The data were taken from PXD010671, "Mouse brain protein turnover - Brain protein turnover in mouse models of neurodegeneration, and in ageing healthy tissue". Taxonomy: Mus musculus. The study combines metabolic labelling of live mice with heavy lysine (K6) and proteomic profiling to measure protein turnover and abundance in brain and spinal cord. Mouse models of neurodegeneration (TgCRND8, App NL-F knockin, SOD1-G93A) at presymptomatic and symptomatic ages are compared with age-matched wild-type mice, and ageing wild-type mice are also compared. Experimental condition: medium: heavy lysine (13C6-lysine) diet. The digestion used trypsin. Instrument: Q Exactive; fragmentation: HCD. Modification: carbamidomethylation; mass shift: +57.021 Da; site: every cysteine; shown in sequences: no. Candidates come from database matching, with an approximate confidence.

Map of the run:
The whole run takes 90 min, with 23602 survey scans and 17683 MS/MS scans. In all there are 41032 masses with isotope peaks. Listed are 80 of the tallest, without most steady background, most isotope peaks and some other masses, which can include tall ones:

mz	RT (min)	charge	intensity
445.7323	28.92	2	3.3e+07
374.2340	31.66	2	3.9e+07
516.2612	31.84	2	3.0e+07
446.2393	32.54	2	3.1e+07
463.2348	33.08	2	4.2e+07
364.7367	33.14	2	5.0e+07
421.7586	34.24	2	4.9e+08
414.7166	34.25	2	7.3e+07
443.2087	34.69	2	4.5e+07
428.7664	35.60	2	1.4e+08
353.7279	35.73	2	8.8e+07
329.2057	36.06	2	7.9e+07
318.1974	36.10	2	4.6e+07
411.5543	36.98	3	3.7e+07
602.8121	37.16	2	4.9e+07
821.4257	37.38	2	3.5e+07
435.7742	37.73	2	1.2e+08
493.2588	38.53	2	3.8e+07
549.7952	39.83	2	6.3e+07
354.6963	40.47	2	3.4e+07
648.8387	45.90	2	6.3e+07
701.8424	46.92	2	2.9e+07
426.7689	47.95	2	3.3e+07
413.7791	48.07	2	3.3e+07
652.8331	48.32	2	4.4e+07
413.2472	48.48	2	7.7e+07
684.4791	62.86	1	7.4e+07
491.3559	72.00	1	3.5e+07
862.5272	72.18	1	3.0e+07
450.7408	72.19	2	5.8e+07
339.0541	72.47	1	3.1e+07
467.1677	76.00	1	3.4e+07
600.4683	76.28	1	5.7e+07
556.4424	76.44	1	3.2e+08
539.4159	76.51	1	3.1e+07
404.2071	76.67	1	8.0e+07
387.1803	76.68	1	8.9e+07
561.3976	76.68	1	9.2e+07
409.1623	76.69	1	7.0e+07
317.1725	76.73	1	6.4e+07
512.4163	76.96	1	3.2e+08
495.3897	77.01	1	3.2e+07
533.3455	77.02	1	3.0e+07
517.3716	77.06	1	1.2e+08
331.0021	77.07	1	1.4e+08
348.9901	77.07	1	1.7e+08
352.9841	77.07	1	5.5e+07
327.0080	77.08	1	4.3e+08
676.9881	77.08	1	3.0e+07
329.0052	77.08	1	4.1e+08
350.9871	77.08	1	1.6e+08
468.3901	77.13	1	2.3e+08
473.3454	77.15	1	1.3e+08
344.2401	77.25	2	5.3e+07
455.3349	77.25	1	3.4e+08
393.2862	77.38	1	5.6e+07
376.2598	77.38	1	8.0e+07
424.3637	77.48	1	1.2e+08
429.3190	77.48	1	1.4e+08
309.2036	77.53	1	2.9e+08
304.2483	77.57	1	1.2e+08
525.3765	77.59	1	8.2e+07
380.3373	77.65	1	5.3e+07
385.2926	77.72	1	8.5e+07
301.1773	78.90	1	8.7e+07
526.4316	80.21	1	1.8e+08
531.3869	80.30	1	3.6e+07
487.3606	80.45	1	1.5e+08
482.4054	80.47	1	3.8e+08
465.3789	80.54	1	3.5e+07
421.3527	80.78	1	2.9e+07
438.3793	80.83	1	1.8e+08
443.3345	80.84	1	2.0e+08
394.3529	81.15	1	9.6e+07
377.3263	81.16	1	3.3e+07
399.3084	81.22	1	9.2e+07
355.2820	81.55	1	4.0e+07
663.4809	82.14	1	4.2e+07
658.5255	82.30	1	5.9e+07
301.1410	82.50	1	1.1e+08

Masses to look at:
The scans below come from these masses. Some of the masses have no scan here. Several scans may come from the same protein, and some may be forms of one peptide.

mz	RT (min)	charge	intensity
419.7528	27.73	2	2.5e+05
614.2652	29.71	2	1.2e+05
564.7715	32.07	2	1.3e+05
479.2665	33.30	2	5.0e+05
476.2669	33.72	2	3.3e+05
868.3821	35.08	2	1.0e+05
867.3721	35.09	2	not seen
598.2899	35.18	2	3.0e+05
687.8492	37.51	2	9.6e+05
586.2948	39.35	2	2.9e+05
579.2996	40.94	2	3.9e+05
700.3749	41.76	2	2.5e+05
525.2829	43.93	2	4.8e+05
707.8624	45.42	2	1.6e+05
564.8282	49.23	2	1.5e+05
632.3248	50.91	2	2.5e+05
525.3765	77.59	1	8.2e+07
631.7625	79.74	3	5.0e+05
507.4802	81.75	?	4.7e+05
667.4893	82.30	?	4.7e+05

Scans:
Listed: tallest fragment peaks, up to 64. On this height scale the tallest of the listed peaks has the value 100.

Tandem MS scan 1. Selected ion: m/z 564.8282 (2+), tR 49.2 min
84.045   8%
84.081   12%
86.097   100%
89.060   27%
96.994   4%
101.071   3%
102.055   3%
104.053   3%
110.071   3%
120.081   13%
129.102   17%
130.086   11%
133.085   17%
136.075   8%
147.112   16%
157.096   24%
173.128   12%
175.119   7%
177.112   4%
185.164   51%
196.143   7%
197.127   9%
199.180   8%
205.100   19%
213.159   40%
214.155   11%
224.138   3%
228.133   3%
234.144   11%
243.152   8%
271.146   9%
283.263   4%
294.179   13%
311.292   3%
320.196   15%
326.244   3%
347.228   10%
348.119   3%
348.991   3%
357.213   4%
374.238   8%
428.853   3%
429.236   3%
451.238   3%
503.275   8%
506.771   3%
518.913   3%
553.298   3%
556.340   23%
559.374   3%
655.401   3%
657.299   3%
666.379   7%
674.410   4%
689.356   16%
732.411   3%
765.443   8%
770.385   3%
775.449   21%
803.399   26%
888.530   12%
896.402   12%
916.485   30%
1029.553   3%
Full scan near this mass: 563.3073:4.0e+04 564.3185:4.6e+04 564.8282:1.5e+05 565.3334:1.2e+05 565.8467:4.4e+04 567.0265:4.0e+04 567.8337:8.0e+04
Labelled peaks: {"84.045": "Imm-E-H2O", "84.081": "Imm-K-NH3", "86.097": "Imm-L/I", "101.071": "Imm-Q", "102.055": "Imm-E", "129.102": "y1-H2O+", "130.086": "y1-NH3+", "147.112": "y1+", "185.164": "a2+", "213.159": "b2+", "228.133": "int(LN)", "326.244": "b3+", "357.213": "y3-NH3+", "374.238": "y3+", "503.275": "y4+", "506.771": "y8-NH3++", "689.356": "y5+", "803.399": "y6+", "916.485": "y7+"}
Proposed peptide: VLLNWEQVK [0.99]
Protein: Contactin-3 (Cntn3, Q07409)

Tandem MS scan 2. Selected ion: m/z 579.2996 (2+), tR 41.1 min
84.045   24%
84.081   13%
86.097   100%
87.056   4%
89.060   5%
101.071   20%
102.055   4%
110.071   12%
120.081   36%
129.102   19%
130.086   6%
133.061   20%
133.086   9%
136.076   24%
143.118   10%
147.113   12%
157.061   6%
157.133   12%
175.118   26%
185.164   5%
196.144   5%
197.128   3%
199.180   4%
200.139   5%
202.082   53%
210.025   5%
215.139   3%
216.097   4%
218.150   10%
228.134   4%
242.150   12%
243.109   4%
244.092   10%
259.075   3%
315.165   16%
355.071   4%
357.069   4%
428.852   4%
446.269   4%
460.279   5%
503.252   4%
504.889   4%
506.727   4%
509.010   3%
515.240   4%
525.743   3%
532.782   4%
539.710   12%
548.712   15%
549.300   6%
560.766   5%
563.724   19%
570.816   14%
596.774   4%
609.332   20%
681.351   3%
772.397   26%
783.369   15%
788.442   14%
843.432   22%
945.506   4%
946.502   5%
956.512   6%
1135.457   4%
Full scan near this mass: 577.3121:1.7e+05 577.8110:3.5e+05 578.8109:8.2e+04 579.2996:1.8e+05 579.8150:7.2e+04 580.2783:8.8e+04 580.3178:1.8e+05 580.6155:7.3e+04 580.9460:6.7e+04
Labelled peaks: {"86.097": "Imm-L/I", "87.056": "Imm-N", "136.076": "Imm-Y", "175.118": "y1+", "202.082": "b2+", "315.165": "b3+", "446.269": "y4+", "609.332": "y5+", "772.397": "y6+", "843.432": "y7+", "956.512": "y8+"}
Proposed peptide: SNLAYYTAVR [0.99]
Protein: Contactin-3 (Cntn3, Q07409)

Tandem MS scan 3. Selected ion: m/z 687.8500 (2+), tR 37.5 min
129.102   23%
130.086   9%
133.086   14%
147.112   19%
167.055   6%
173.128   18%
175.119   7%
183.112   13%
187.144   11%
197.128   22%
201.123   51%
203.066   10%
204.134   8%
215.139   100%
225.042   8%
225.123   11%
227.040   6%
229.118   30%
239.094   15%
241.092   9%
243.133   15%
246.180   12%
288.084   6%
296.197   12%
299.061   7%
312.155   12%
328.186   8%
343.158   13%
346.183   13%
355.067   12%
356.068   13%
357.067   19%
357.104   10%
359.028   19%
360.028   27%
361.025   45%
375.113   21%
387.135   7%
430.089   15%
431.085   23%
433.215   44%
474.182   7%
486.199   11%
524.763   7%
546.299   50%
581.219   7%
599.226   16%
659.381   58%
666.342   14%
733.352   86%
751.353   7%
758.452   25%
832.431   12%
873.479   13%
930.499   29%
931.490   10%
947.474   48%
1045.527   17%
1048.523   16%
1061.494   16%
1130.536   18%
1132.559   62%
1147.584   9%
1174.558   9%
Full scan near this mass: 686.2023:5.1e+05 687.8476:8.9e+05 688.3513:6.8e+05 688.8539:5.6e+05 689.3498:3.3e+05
Labelled peaks: {"175.119": "y1+", "215.139": "a2+", "225.123": "b2-H2O+", "243.133": "b2+", "288.084": "int(DGD)", "312.155": "b3-H2O+", "328.186": "int(DVI)", "346.183": "y3+", "375.113": "int(SDGD)", "433.215": "y4+", "546.299": "y5+", "599.226": "b6-H2O+", "659.381": "y6+", "758.452": "y7+", "873.479": "y8+", "930.499": "y9+", "1045.527": "y10+", "1132.559": "y11+"}
Proposed peptide: EISDGDVIISGNR [0.99]
Protein: Epidermal growth factor receptor (Egfr, Q01279)

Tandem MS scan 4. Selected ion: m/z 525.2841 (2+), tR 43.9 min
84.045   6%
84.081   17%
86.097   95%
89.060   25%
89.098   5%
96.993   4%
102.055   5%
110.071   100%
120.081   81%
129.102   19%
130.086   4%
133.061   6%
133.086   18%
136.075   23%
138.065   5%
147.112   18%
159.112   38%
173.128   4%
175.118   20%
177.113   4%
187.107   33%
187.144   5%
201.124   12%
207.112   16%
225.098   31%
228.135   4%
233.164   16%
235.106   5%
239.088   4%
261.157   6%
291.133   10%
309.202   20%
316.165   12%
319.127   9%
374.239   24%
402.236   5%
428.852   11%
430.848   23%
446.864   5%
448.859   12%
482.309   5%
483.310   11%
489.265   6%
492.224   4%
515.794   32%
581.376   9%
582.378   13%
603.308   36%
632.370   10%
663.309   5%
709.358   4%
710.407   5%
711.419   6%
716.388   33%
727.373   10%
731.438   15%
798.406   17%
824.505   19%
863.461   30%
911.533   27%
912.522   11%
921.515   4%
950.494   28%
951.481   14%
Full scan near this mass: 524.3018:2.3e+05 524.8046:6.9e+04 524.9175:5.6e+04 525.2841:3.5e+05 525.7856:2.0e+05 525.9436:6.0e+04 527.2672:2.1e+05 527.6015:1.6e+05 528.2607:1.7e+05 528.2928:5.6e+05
Labelled peaks: {"84.081": "Imm-K-NH3", "86.097": "Imm-L/I", "120.081": "Imm-F", "129.102": "y1-H2O+", "130.086": "y1-NH3+", "147.112": "y1+", "159.112": "a2+", "187.107": "b2+", "228.135": "int(GGL)", "316.165": "b3-H2O+", "374.239": "y4+", "489.265": "y5+", "603.308": "y6+", "716.388": "y7+", "863.461": "y8+", "950.494": "y9+"}
Proposed peptide: VSFLNDGGLK [0.99]
Protein: Contactin-3 (Cntn3, Q07409)

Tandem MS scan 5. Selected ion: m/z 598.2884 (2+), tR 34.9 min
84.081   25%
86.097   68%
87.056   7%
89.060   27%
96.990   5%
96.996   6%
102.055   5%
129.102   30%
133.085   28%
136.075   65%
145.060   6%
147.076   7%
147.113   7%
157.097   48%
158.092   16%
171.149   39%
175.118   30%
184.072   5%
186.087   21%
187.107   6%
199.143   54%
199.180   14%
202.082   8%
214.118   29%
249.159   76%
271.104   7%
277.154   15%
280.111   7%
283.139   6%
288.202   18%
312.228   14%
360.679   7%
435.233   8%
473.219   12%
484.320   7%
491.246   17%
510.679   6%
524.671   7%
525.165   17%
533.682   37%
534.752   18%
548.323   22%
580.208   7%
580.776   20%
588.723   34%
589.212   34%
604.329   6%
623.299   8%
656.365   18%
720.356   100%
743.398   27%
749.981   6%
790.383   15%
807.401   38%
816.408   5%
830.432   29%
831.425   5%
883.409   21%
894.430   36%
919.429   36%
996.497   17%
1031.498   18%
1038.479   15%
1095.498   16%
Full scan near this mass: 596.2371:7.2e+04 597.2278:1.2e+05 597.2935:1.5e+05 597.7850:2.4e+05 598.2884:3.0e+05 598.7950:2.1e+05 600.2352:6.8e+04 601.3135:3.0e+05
Labelled peaks: {"86.097": "Imm-L/I", "129.102": "a2+", "157.097": "b2+", "158.092": "y1-NH3+", "175.118": "y1+", "184.072": "int(GGS-H2O)", "202.082": "int(GGS)", "214.118": "b3+", "283.139": "b4-H2O+", "288.202": "y2+", "435.233": "y3+", "484.320": "y4-CH4SO+", "548.323": "y4+", "743.398": "y7-CH4SO+", "790.383": "y7-NH3+", "807.401": "y7+", "830.432": "y8-CH4SO+", "894.430": "y8+", "1038.479": "y10+", "1095.498": "y11+"}
Proposed peptide: VGGSSSGDLM(+15.99)IR with an M+1 precursor [0.99]
Protein: Contactin-3 (Cntn3, Q07409)

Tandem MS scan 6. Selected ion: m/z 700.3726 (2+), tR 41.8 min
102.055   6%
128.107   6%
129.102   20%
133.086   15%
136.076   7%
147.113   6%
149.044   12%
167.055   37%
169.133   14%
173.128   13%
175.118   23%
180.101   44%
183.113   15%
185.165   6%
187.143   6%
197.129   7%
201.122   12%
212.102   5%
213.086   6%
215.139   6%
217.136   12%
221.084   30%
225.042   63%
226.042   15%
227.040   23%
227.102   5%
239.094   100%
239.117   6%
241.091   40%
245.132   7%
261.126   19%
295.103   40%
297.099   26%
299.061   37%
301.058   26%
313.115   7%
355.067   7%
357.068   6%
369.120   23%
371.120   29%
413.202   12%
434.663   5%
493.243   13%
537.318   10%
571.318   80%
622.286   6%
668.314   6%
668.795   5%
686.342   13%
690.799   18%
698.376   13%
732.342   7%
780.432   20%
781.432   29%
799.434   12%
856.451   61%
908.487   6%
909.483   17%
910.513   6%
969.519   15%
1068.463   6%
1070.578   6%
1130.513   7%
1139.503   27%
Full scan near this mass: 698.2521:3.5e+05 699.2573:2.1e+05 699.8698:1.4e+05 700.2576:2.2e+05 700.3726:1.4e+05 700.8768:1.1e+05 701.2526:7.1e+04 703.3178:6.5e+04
Labelled peaks: {"102.055": "Imm-E", "173.128": "a2+", "175.118": "y1+", "183.113": "b2-H2O+", "201.122": "b2+", "413.202": "b4-H2O+", "571.318": "y5+", "686.342": "y6+", "799.434": "y7+", "856.451": "y8+", "969.519": "y9+", "1070.578": "y10+"}
Proposed peptide: VTETLGLDPEVAR [0.99]
Protein: Contactin-associated protein like 5-3 (Cntnap5c, Q0V8T7)

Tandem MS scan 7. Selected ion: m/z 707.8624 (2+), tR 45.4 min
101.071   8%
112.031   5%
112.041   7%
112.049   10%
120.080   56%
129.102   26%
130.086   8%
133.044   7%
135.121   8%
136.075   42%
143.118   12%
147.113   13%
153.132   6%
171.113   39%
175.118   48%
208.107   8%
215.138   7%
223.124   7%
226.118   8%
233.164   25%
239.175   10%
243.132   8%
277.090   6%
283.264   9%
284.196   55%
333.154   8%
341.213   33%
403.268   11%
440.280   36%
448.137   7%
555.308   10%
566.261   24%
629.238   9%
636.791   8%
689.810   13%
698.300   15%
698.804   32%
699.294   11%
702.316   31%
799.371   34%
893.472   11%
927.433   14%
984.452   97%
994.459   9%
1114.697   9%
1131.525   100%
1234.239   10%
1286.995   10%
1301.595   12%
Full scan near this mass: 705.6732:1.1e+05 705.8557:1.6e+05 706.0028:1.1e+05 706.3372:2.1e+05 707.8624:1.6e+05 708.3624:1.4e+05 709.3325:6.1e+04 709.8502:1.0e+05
Labelled peaks: {"101.071": "Imm-Q", "120.080": "Imm-F", "135.121": "y1-H2O+", "143.118": "a2+", "153.132": "y1+", "171.113": "b2+", "284.196": "b3+", "333.154": "int(FGQ)", "341.213": "y3+", "440.280": "y4+", "555.308": "y5+", "566.261": "y10++", "799.371": "y7+", "927.433": "y8+", "984.452": "y9+", "1131.525": "y10+"}
Proposed peptide: IGIFGQDEDVTSK(+6.02) [0.99]
Protein: Sarcoplasmic/endoplasmic reticulum calcium ATPase 2 (Atp2a2, O55143)

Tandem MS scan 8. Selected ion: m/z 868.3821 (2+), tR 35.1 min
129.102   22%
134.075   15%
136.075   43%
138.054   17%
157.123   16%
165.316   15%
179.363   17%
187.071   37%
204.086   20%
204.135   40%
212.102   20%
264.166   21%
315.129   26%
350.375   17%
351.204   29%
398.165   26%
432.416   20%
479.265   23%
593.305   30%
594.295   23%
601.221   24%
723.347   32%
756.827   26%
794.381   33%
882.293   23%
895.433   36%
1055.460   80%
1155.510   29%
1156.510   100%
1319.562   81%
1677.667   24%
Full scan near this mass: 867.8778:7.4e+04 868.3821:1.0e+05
Labelled peaks: {"129.102": "y1-H2O+", "136.075": "Imm-Y", "187.071": "b2+", "204.135": "y2+", "315.129": "b4+", "351.204": "y3+", "398.165": "b5-H2O+", "479.265": "y4+", "594.295": "y5+", "723.347": "y6+", "794.381": "y7+", "895.433": "y8+", "1055.460": "y9+", "1156.510": "y10+", "1319.562": "y11+"}
Proposed peptide: ADAGTYTCTAEN(+0.98)QFGK with an M+1 precursor [0.85]; else none of these [0.15]
Protein: Contactin-3 (Cntn3, Q07409)

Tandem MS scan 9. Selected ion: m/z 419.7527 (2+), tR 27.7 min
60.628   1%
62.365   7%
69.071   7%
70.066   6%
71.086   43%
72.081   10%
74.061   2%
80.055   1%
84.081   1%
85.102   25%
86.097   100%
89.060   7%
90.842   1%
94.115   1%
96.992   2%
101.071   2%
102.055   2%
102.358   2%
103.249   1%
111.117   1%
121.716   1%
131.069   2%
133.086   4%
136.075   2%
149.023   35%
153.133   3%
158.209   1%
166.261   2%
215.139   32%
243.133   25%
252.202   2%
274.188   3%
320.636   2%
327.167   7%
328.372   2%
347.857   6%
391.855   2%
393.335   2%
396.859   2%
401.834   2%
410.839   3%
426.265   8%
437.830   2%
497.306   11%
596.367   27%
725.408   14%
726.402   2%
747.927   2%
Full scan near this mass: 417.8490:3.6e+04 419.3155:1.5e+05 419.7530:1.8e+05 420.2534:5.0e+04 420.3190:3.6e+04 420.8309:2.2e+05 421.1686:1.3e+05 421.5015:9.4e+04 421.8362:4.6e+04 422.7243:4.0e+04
Labelled peaks: {"72.081": "Imm-V", "86.097": "Imm-L/I", "102.055": "Imm-E", "153.133": "y1+", "215.139": "a2+", "243.133": "b2+", "252.202": "y2+", "426.265": "y4+", "497.306": "y5+", "596.367": "y6+", "725.408": "y7+"}
Proposed peptide: IEVASSVK(+6.02) [0.99]
Protein: Sarcoplasmic/endoplasmic reticulum calcium ATPase 2 (Atp2a2, O55143)

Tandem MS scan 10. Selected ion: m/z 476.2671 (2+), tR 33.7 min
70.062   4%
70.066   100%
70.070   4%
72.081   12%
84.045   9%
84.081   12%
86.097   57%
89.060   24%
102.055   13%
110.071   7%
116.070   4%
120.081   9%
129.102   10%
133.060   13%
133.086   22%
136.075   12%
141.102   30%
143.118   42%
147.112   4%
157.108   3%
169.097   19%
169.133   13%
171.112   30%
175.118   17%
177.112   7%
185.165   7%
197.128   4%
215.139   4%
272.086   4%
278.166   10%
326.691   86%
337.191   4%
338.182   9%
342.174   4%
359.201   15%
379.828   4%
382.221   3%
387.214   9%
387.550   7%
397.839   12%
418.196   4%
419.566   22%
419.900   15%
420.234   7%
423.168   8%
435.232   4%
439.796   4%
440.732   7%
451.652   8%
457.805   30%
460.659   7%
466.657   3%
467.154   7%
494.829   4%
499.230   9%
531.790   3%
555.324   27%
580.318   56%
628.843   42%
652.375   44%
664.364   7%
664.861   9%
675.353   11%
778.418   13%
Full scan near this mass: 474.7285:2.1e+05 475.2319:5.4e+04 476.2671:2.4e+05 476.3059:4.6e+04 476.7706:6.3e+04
Labelled peaks: {"70.066": "Imm-P", "72.081": "Imm-V", "84.045": "Imm-E-H2O", "86.097": "Imm-L/I", "102.055": "Imm-E", "143.118": "a2+", "157.108": "y1-H2O+", "169.133": "int(PV-CO)", "171.112": "b2+", "175.118": "y1+", "197.128": "int(PV)", "278.166": "y5++", "326.691": "y6++", "342.174": "y3-NH3+", "359.201": "y3+", "555.324": "y5+", "652.375": "y6+"}
Proposed peptide: GLEPPVPSR [0.95]
Protein: non-specific serine/threonine protein kinase (Map4k4, A0A0A6YW53)

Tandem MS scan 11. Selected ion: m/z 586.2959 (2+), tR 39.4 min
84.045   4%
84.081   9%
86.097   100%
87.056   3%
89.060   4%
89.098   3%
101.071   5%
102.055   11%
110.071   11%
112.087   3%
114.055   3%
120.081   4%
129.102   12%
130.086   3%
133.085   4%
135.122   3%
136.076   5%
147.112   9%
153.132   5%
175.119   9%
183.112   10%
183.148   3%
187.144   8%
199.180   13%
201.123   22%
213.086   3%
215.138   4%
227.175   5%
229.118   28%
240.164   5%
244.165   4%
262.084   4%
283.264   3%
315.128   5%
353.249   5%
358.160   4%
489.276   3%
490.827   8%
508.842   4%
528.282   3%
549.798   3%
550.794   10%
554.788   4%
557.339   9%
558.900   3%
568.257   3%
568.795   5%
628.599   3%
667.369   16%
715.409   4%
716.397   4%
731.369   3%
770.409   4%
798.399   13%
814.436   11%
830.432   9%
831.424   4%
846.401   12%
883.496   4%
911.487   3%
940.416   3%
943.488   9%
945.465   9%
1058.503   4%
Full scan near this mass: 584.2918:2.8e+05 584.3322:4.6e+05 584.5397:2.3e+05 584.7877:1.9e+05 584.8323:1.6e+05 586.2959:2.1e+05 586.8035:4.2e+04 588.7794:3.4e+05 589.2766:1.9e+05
Labelled peaks: {"84.045": "Imm-E-H2O", "86.097": "Imm-L/I", "101.071": "Imm-Q", "102.055": "Imm-E", "120.081": "Imm-F", "135.122": "y1-H2O+", "153.132": "y1+", "201.123": "a2+", "229.118": "b2+", "240.164": "y2+", "315.128": "int(GEQ)", "353.249": "y3+", "358.160": "b3+", "667.369": "y6+", "814.436": "y7+", "943.488": "y8+", "1058.503": "y9+"}
Proposed peptide: LDEFGEQLSK(+6.02) [0.99]
Protein: Sarcoplasmic/endoplasmic reticulum calcium ATPase 2 (Atp2a2, O55143) (or a close relative)

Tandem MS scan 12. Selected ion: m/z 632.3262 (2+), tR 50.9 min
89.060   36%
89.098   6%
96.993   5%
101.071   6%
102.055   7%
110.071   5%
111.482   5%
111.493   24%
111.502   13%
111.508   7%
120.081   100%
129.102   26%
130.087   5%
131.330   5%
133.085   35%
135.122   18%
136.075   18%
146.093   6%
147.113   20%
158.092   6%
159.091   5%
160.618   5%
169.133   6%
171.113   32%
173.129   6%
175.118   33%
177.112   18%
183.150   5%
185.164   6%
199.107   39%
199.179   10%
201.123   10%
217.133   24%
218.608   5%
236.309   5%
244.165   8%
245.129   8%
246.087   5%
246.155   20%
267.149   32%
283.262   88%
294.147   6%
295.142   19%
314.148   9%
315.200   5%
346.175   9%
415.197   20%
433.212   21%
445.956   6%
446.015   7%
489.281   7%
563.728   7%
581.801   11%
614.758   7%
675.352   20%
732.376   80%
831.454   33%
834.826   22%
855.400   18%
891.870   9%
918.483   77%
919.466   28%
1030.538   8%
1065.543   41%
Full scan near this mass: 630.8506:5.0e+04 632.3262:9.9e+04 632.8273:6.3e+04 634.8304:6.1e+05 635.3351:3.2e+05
Labelled peaks: {"101.071": "Imm-Q", "120.081": "Imm-F", "158.092": "y1-NH3+", "159.091": "Imm-W", "171.113": "a2+", "175.118": "y1+", "199.107": "b2+", "217.133": "int(PF-CO)", "245.129": "int(PF)", "346.175": "b3+", "415.197": "b4-H2O+", "433.212": "b4+", "489.281": "y4+", "581.801": "y10++", "675.352": "y5+", "732.376": "y6+", "831.454": "y7+", "918.483": "y8+", "1065.543": "y9+"}
Proposed peptide: TPFSVGWQSVR [0.99]
Protein: Contactin-3 (Cntn3, Q07409)

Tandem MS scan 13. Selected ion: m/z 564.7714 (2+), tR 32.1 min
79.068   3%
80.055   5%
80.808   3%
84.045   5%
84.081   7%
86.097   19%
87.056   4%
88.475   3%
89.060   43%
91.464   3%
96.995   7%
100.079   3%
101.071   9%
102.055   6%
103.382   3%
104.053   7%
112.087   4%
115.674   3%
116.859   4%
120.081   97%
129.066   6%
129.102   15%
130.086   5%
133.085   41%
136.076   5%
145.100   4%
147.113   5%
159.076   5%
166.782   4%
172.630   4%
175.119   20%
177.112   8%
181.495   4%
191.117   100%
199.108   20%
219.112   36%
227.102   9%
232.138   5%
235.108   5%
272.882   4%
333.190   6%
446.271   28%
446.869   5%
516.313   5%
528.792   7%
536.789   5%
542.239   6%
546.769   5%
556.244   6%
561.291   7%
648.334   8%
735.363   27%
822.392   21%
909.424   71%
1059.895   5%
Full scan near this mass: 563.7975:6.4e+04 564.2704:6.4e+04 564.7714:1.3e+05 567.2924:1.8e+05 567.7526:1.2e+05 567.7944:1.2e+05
Labelled peaks: {"86.097": "Imm-L/I", "112.087": "Imm-R-NH3", "120.081": "Imm-F", "159.076": "int(TG)", "175.119": "y1+", "191.117": "a2+", "219.112": "b2+", "232.138": "y2+", "235.108": "int(FS)", "333.190": "y3+", "446.271": "y4+", "561.291": "y5+", "648.334": "y6+", "735.363": "y7+", "822.392": "y8+", "909.424": "y9+"}
Proposed peptide: AFSSSSDLTGR with an M+1 precursor [0.99]
Protein: Contactin-associated protein like 5-3 (Cntnap5c, Q0V8T7)

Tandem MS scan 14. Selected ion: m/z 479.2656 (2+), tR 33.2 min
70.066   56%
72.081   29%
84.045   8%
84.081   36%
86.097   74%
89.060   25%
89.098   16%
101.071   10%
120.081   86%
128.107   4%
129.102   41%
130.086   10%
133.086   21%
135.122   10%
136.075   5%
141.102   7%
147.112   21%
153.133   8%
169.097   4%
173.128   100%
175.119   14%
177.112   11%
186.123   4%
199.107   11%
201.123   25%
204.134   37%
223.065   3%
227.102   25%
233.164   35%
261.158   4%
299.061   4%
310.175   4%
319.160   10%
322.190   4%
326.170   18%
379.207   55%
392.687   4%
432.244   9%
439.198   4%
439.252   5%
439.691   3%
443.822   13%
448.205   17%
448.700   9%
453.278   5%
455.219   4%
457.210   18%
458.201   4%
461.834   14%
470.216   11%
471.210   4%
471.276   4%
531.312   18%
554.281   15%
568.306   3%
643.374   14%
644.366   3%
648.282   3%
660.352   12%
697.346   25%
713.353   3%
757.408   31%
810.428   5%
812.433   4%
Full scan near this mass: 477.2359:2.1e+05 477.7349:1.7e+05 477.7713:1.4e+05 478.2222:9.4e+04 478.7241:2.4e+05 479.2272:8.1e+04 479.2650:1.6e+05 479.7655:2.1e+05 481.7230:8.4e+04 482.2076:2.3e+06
Labelled peaks: {"70.066": "Imm-P", "72.081": "Imm-V", "84.045": "Imm-E-H2O", "84.081": "Imm-K-NH3", "86.097": "Imm-L/I", "129.102": "y1-H2O+", "130.086": "y1-NH3+", "147.112": "y1+", "173.128": "a2+", "186.123": "y2-H2O+", "199.107": "int(PE-CO)", "201.123": "b2+", "204.134": "y2+", "227.102": "int(PE)", "319.160": "y3+", "326.170": "int(VPE)", "379.207": "y7++", "432.244": "y4+", "439.252": "int(PEVI)", "531.312": "y5+", "554.281": "int(PEVID)", "660.352": "y6+", "757.408": "y7+"}
Proposed peptide: TVPEVIDGK [0.99]
Protein: Contactin-3 (Cntn3, Q07409)

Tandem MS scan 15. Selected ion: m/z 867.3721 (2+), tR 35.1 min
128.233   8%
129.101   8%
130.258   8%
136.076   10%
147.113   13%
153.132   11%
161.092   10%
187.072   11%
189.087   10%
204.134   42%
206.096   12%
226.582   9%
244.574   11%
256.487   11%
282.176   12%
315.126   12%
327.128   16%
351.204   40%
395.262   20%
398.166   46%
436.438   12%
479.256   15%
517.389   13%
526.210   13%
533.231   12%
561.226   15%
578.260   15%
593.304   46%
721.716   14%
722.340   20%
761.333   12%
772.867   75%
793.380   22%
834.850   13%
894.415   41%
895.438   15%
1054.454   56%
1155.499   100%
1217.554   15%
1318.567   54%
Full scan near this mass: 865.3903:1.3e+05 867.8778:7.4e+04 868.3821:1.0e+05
Labelled peaks: {"129.101": "y1-H2O+", "136.076": "Imm-Y", "147.113": "y1+", "187.072": "b2+", "204.134": "y2+", "315.126": "b4+", "351.204": "y3+", "398.166": "b5-H2O+", "479.256": "y4+", "561.226": "b6-H2O+", "578.260": "y10++", "593.304": "y5+", "722.340": "y6+", "793.380": "y7+", "894.415": "y8+", "1054.454": "y9+", "1155.499": "y10+", "1318.567": "y11+"}
Proposed peptide: ADAGTYTCTAENQFGK [0.99]
Protein: Contactin-3 (Cntn3, Q07409)

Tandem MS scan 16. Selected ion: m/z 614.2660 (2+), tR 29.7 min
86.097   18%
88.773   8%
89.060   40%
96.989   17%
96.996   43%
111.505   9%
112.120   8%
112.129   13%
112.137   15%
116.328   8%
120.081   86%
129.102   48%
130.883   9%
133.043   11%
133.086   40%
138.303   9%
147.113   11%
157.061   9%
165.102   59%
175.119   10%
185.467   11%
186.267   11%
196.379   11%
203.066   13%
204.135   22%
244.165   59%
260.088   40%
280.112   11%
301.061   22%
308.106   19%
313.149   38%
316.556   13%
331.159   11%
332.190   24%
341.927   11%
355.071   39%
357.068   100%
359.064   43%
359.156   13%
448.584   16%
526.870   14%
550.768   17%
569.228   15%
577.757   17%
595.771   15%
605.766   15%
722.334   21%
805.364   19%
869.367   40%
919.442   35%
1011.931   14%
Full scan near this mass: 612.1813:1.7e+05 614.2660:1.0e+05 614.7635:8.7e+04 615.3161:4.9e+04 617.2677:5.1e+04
Labelled peaks: {"129.102": "y1-H2O+", "147.113": "y1+", "203.066": "b2+", "244.165": "y2+", "260.088": "b3+", "331.159": "a4+", "359.156": "b4+", "722.334": "y6+", "869.367": "y7+"}
Proposed peptide: SDGVM(+15.99)GEYEPK [0.99]
Protein: Contactin-3 (Cntn3, Q07409)

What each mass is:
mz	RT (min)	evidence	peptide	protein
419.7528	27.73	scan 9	IEVASSVK(+6.02)	Atp2a2
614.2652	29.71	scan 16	SDGVM(+15.99)GEYEPK	Cntn3
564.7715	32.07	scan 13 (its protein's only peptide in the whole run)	AFSSSSDLTGR with an M+1 precursor	Cntnap5c (rests on one peptide)
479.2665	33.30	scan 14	TVPEVIDGK	Cntn3
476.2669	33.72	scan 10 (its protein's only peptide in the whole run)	GLEPPVPSR	Map4k4 (rests on one peptide)
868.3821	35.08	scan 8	ADAGTYTCTAEN(+0.98)QFGK with an M+1 precursor	Cntn3
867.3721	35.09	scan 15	ADAGTYTCTAENQFGK	Cntn3
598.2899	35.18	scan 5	VGGSSSGDLM(+15.99)IR with an M+1 precursor	Cntn3
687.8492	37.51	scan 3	EISDGDVIISGNR	Egfr
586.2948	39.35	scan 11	LDEFGEQLSK(+6.02)	Atp2a2 (or a close relative)
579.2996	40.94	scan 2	SNLAYYTAVR	Cntn3
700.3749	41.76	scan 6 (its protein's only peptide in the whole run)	VTETLGLDPEVAR	Cntnap5c (rests on one peptide)
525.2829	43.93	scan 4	VSFLNDGGLK	Cntn3
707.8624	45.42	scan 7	IGIFGQDEDVTSK(+6.02)	Atp2a2
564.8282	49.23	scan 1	VLLNWEQVK	Cntn3
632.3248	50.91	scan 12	TPFSVGWQSVR	Cntn3
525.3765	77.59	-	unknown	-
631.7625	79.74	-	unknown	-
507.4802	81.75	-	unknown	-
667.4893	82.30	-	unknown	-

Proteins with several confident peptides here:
- Scans 1, 2, 4, 5, 8, 12, 14, 15 and 16: 8 peptides of Contactin-3 (Cntn3, Q07409). These scans cover residues 218-228, 456-465, 472-487, 554-565, 637-656, 871-880 and 919-927 of its 1028 residues.
- Scans 6 and 13: 2 peptides of Contactin-associated protein like 5-3 (Cntnap5c, Q0V8T7). These scans cover residues 42-52 and 1142-1154 of its 1305 residues.
- Scans 7, 9 and 11: 3 peptides of Sarcoplasmic/endoplasmic reticulum calcium ATPase 2 (Atp2a2, O55143). These scans cover residues 253-262, 604-611 and 638-650 of its 1044 residues. 1 of the peptides could also come from a close relative.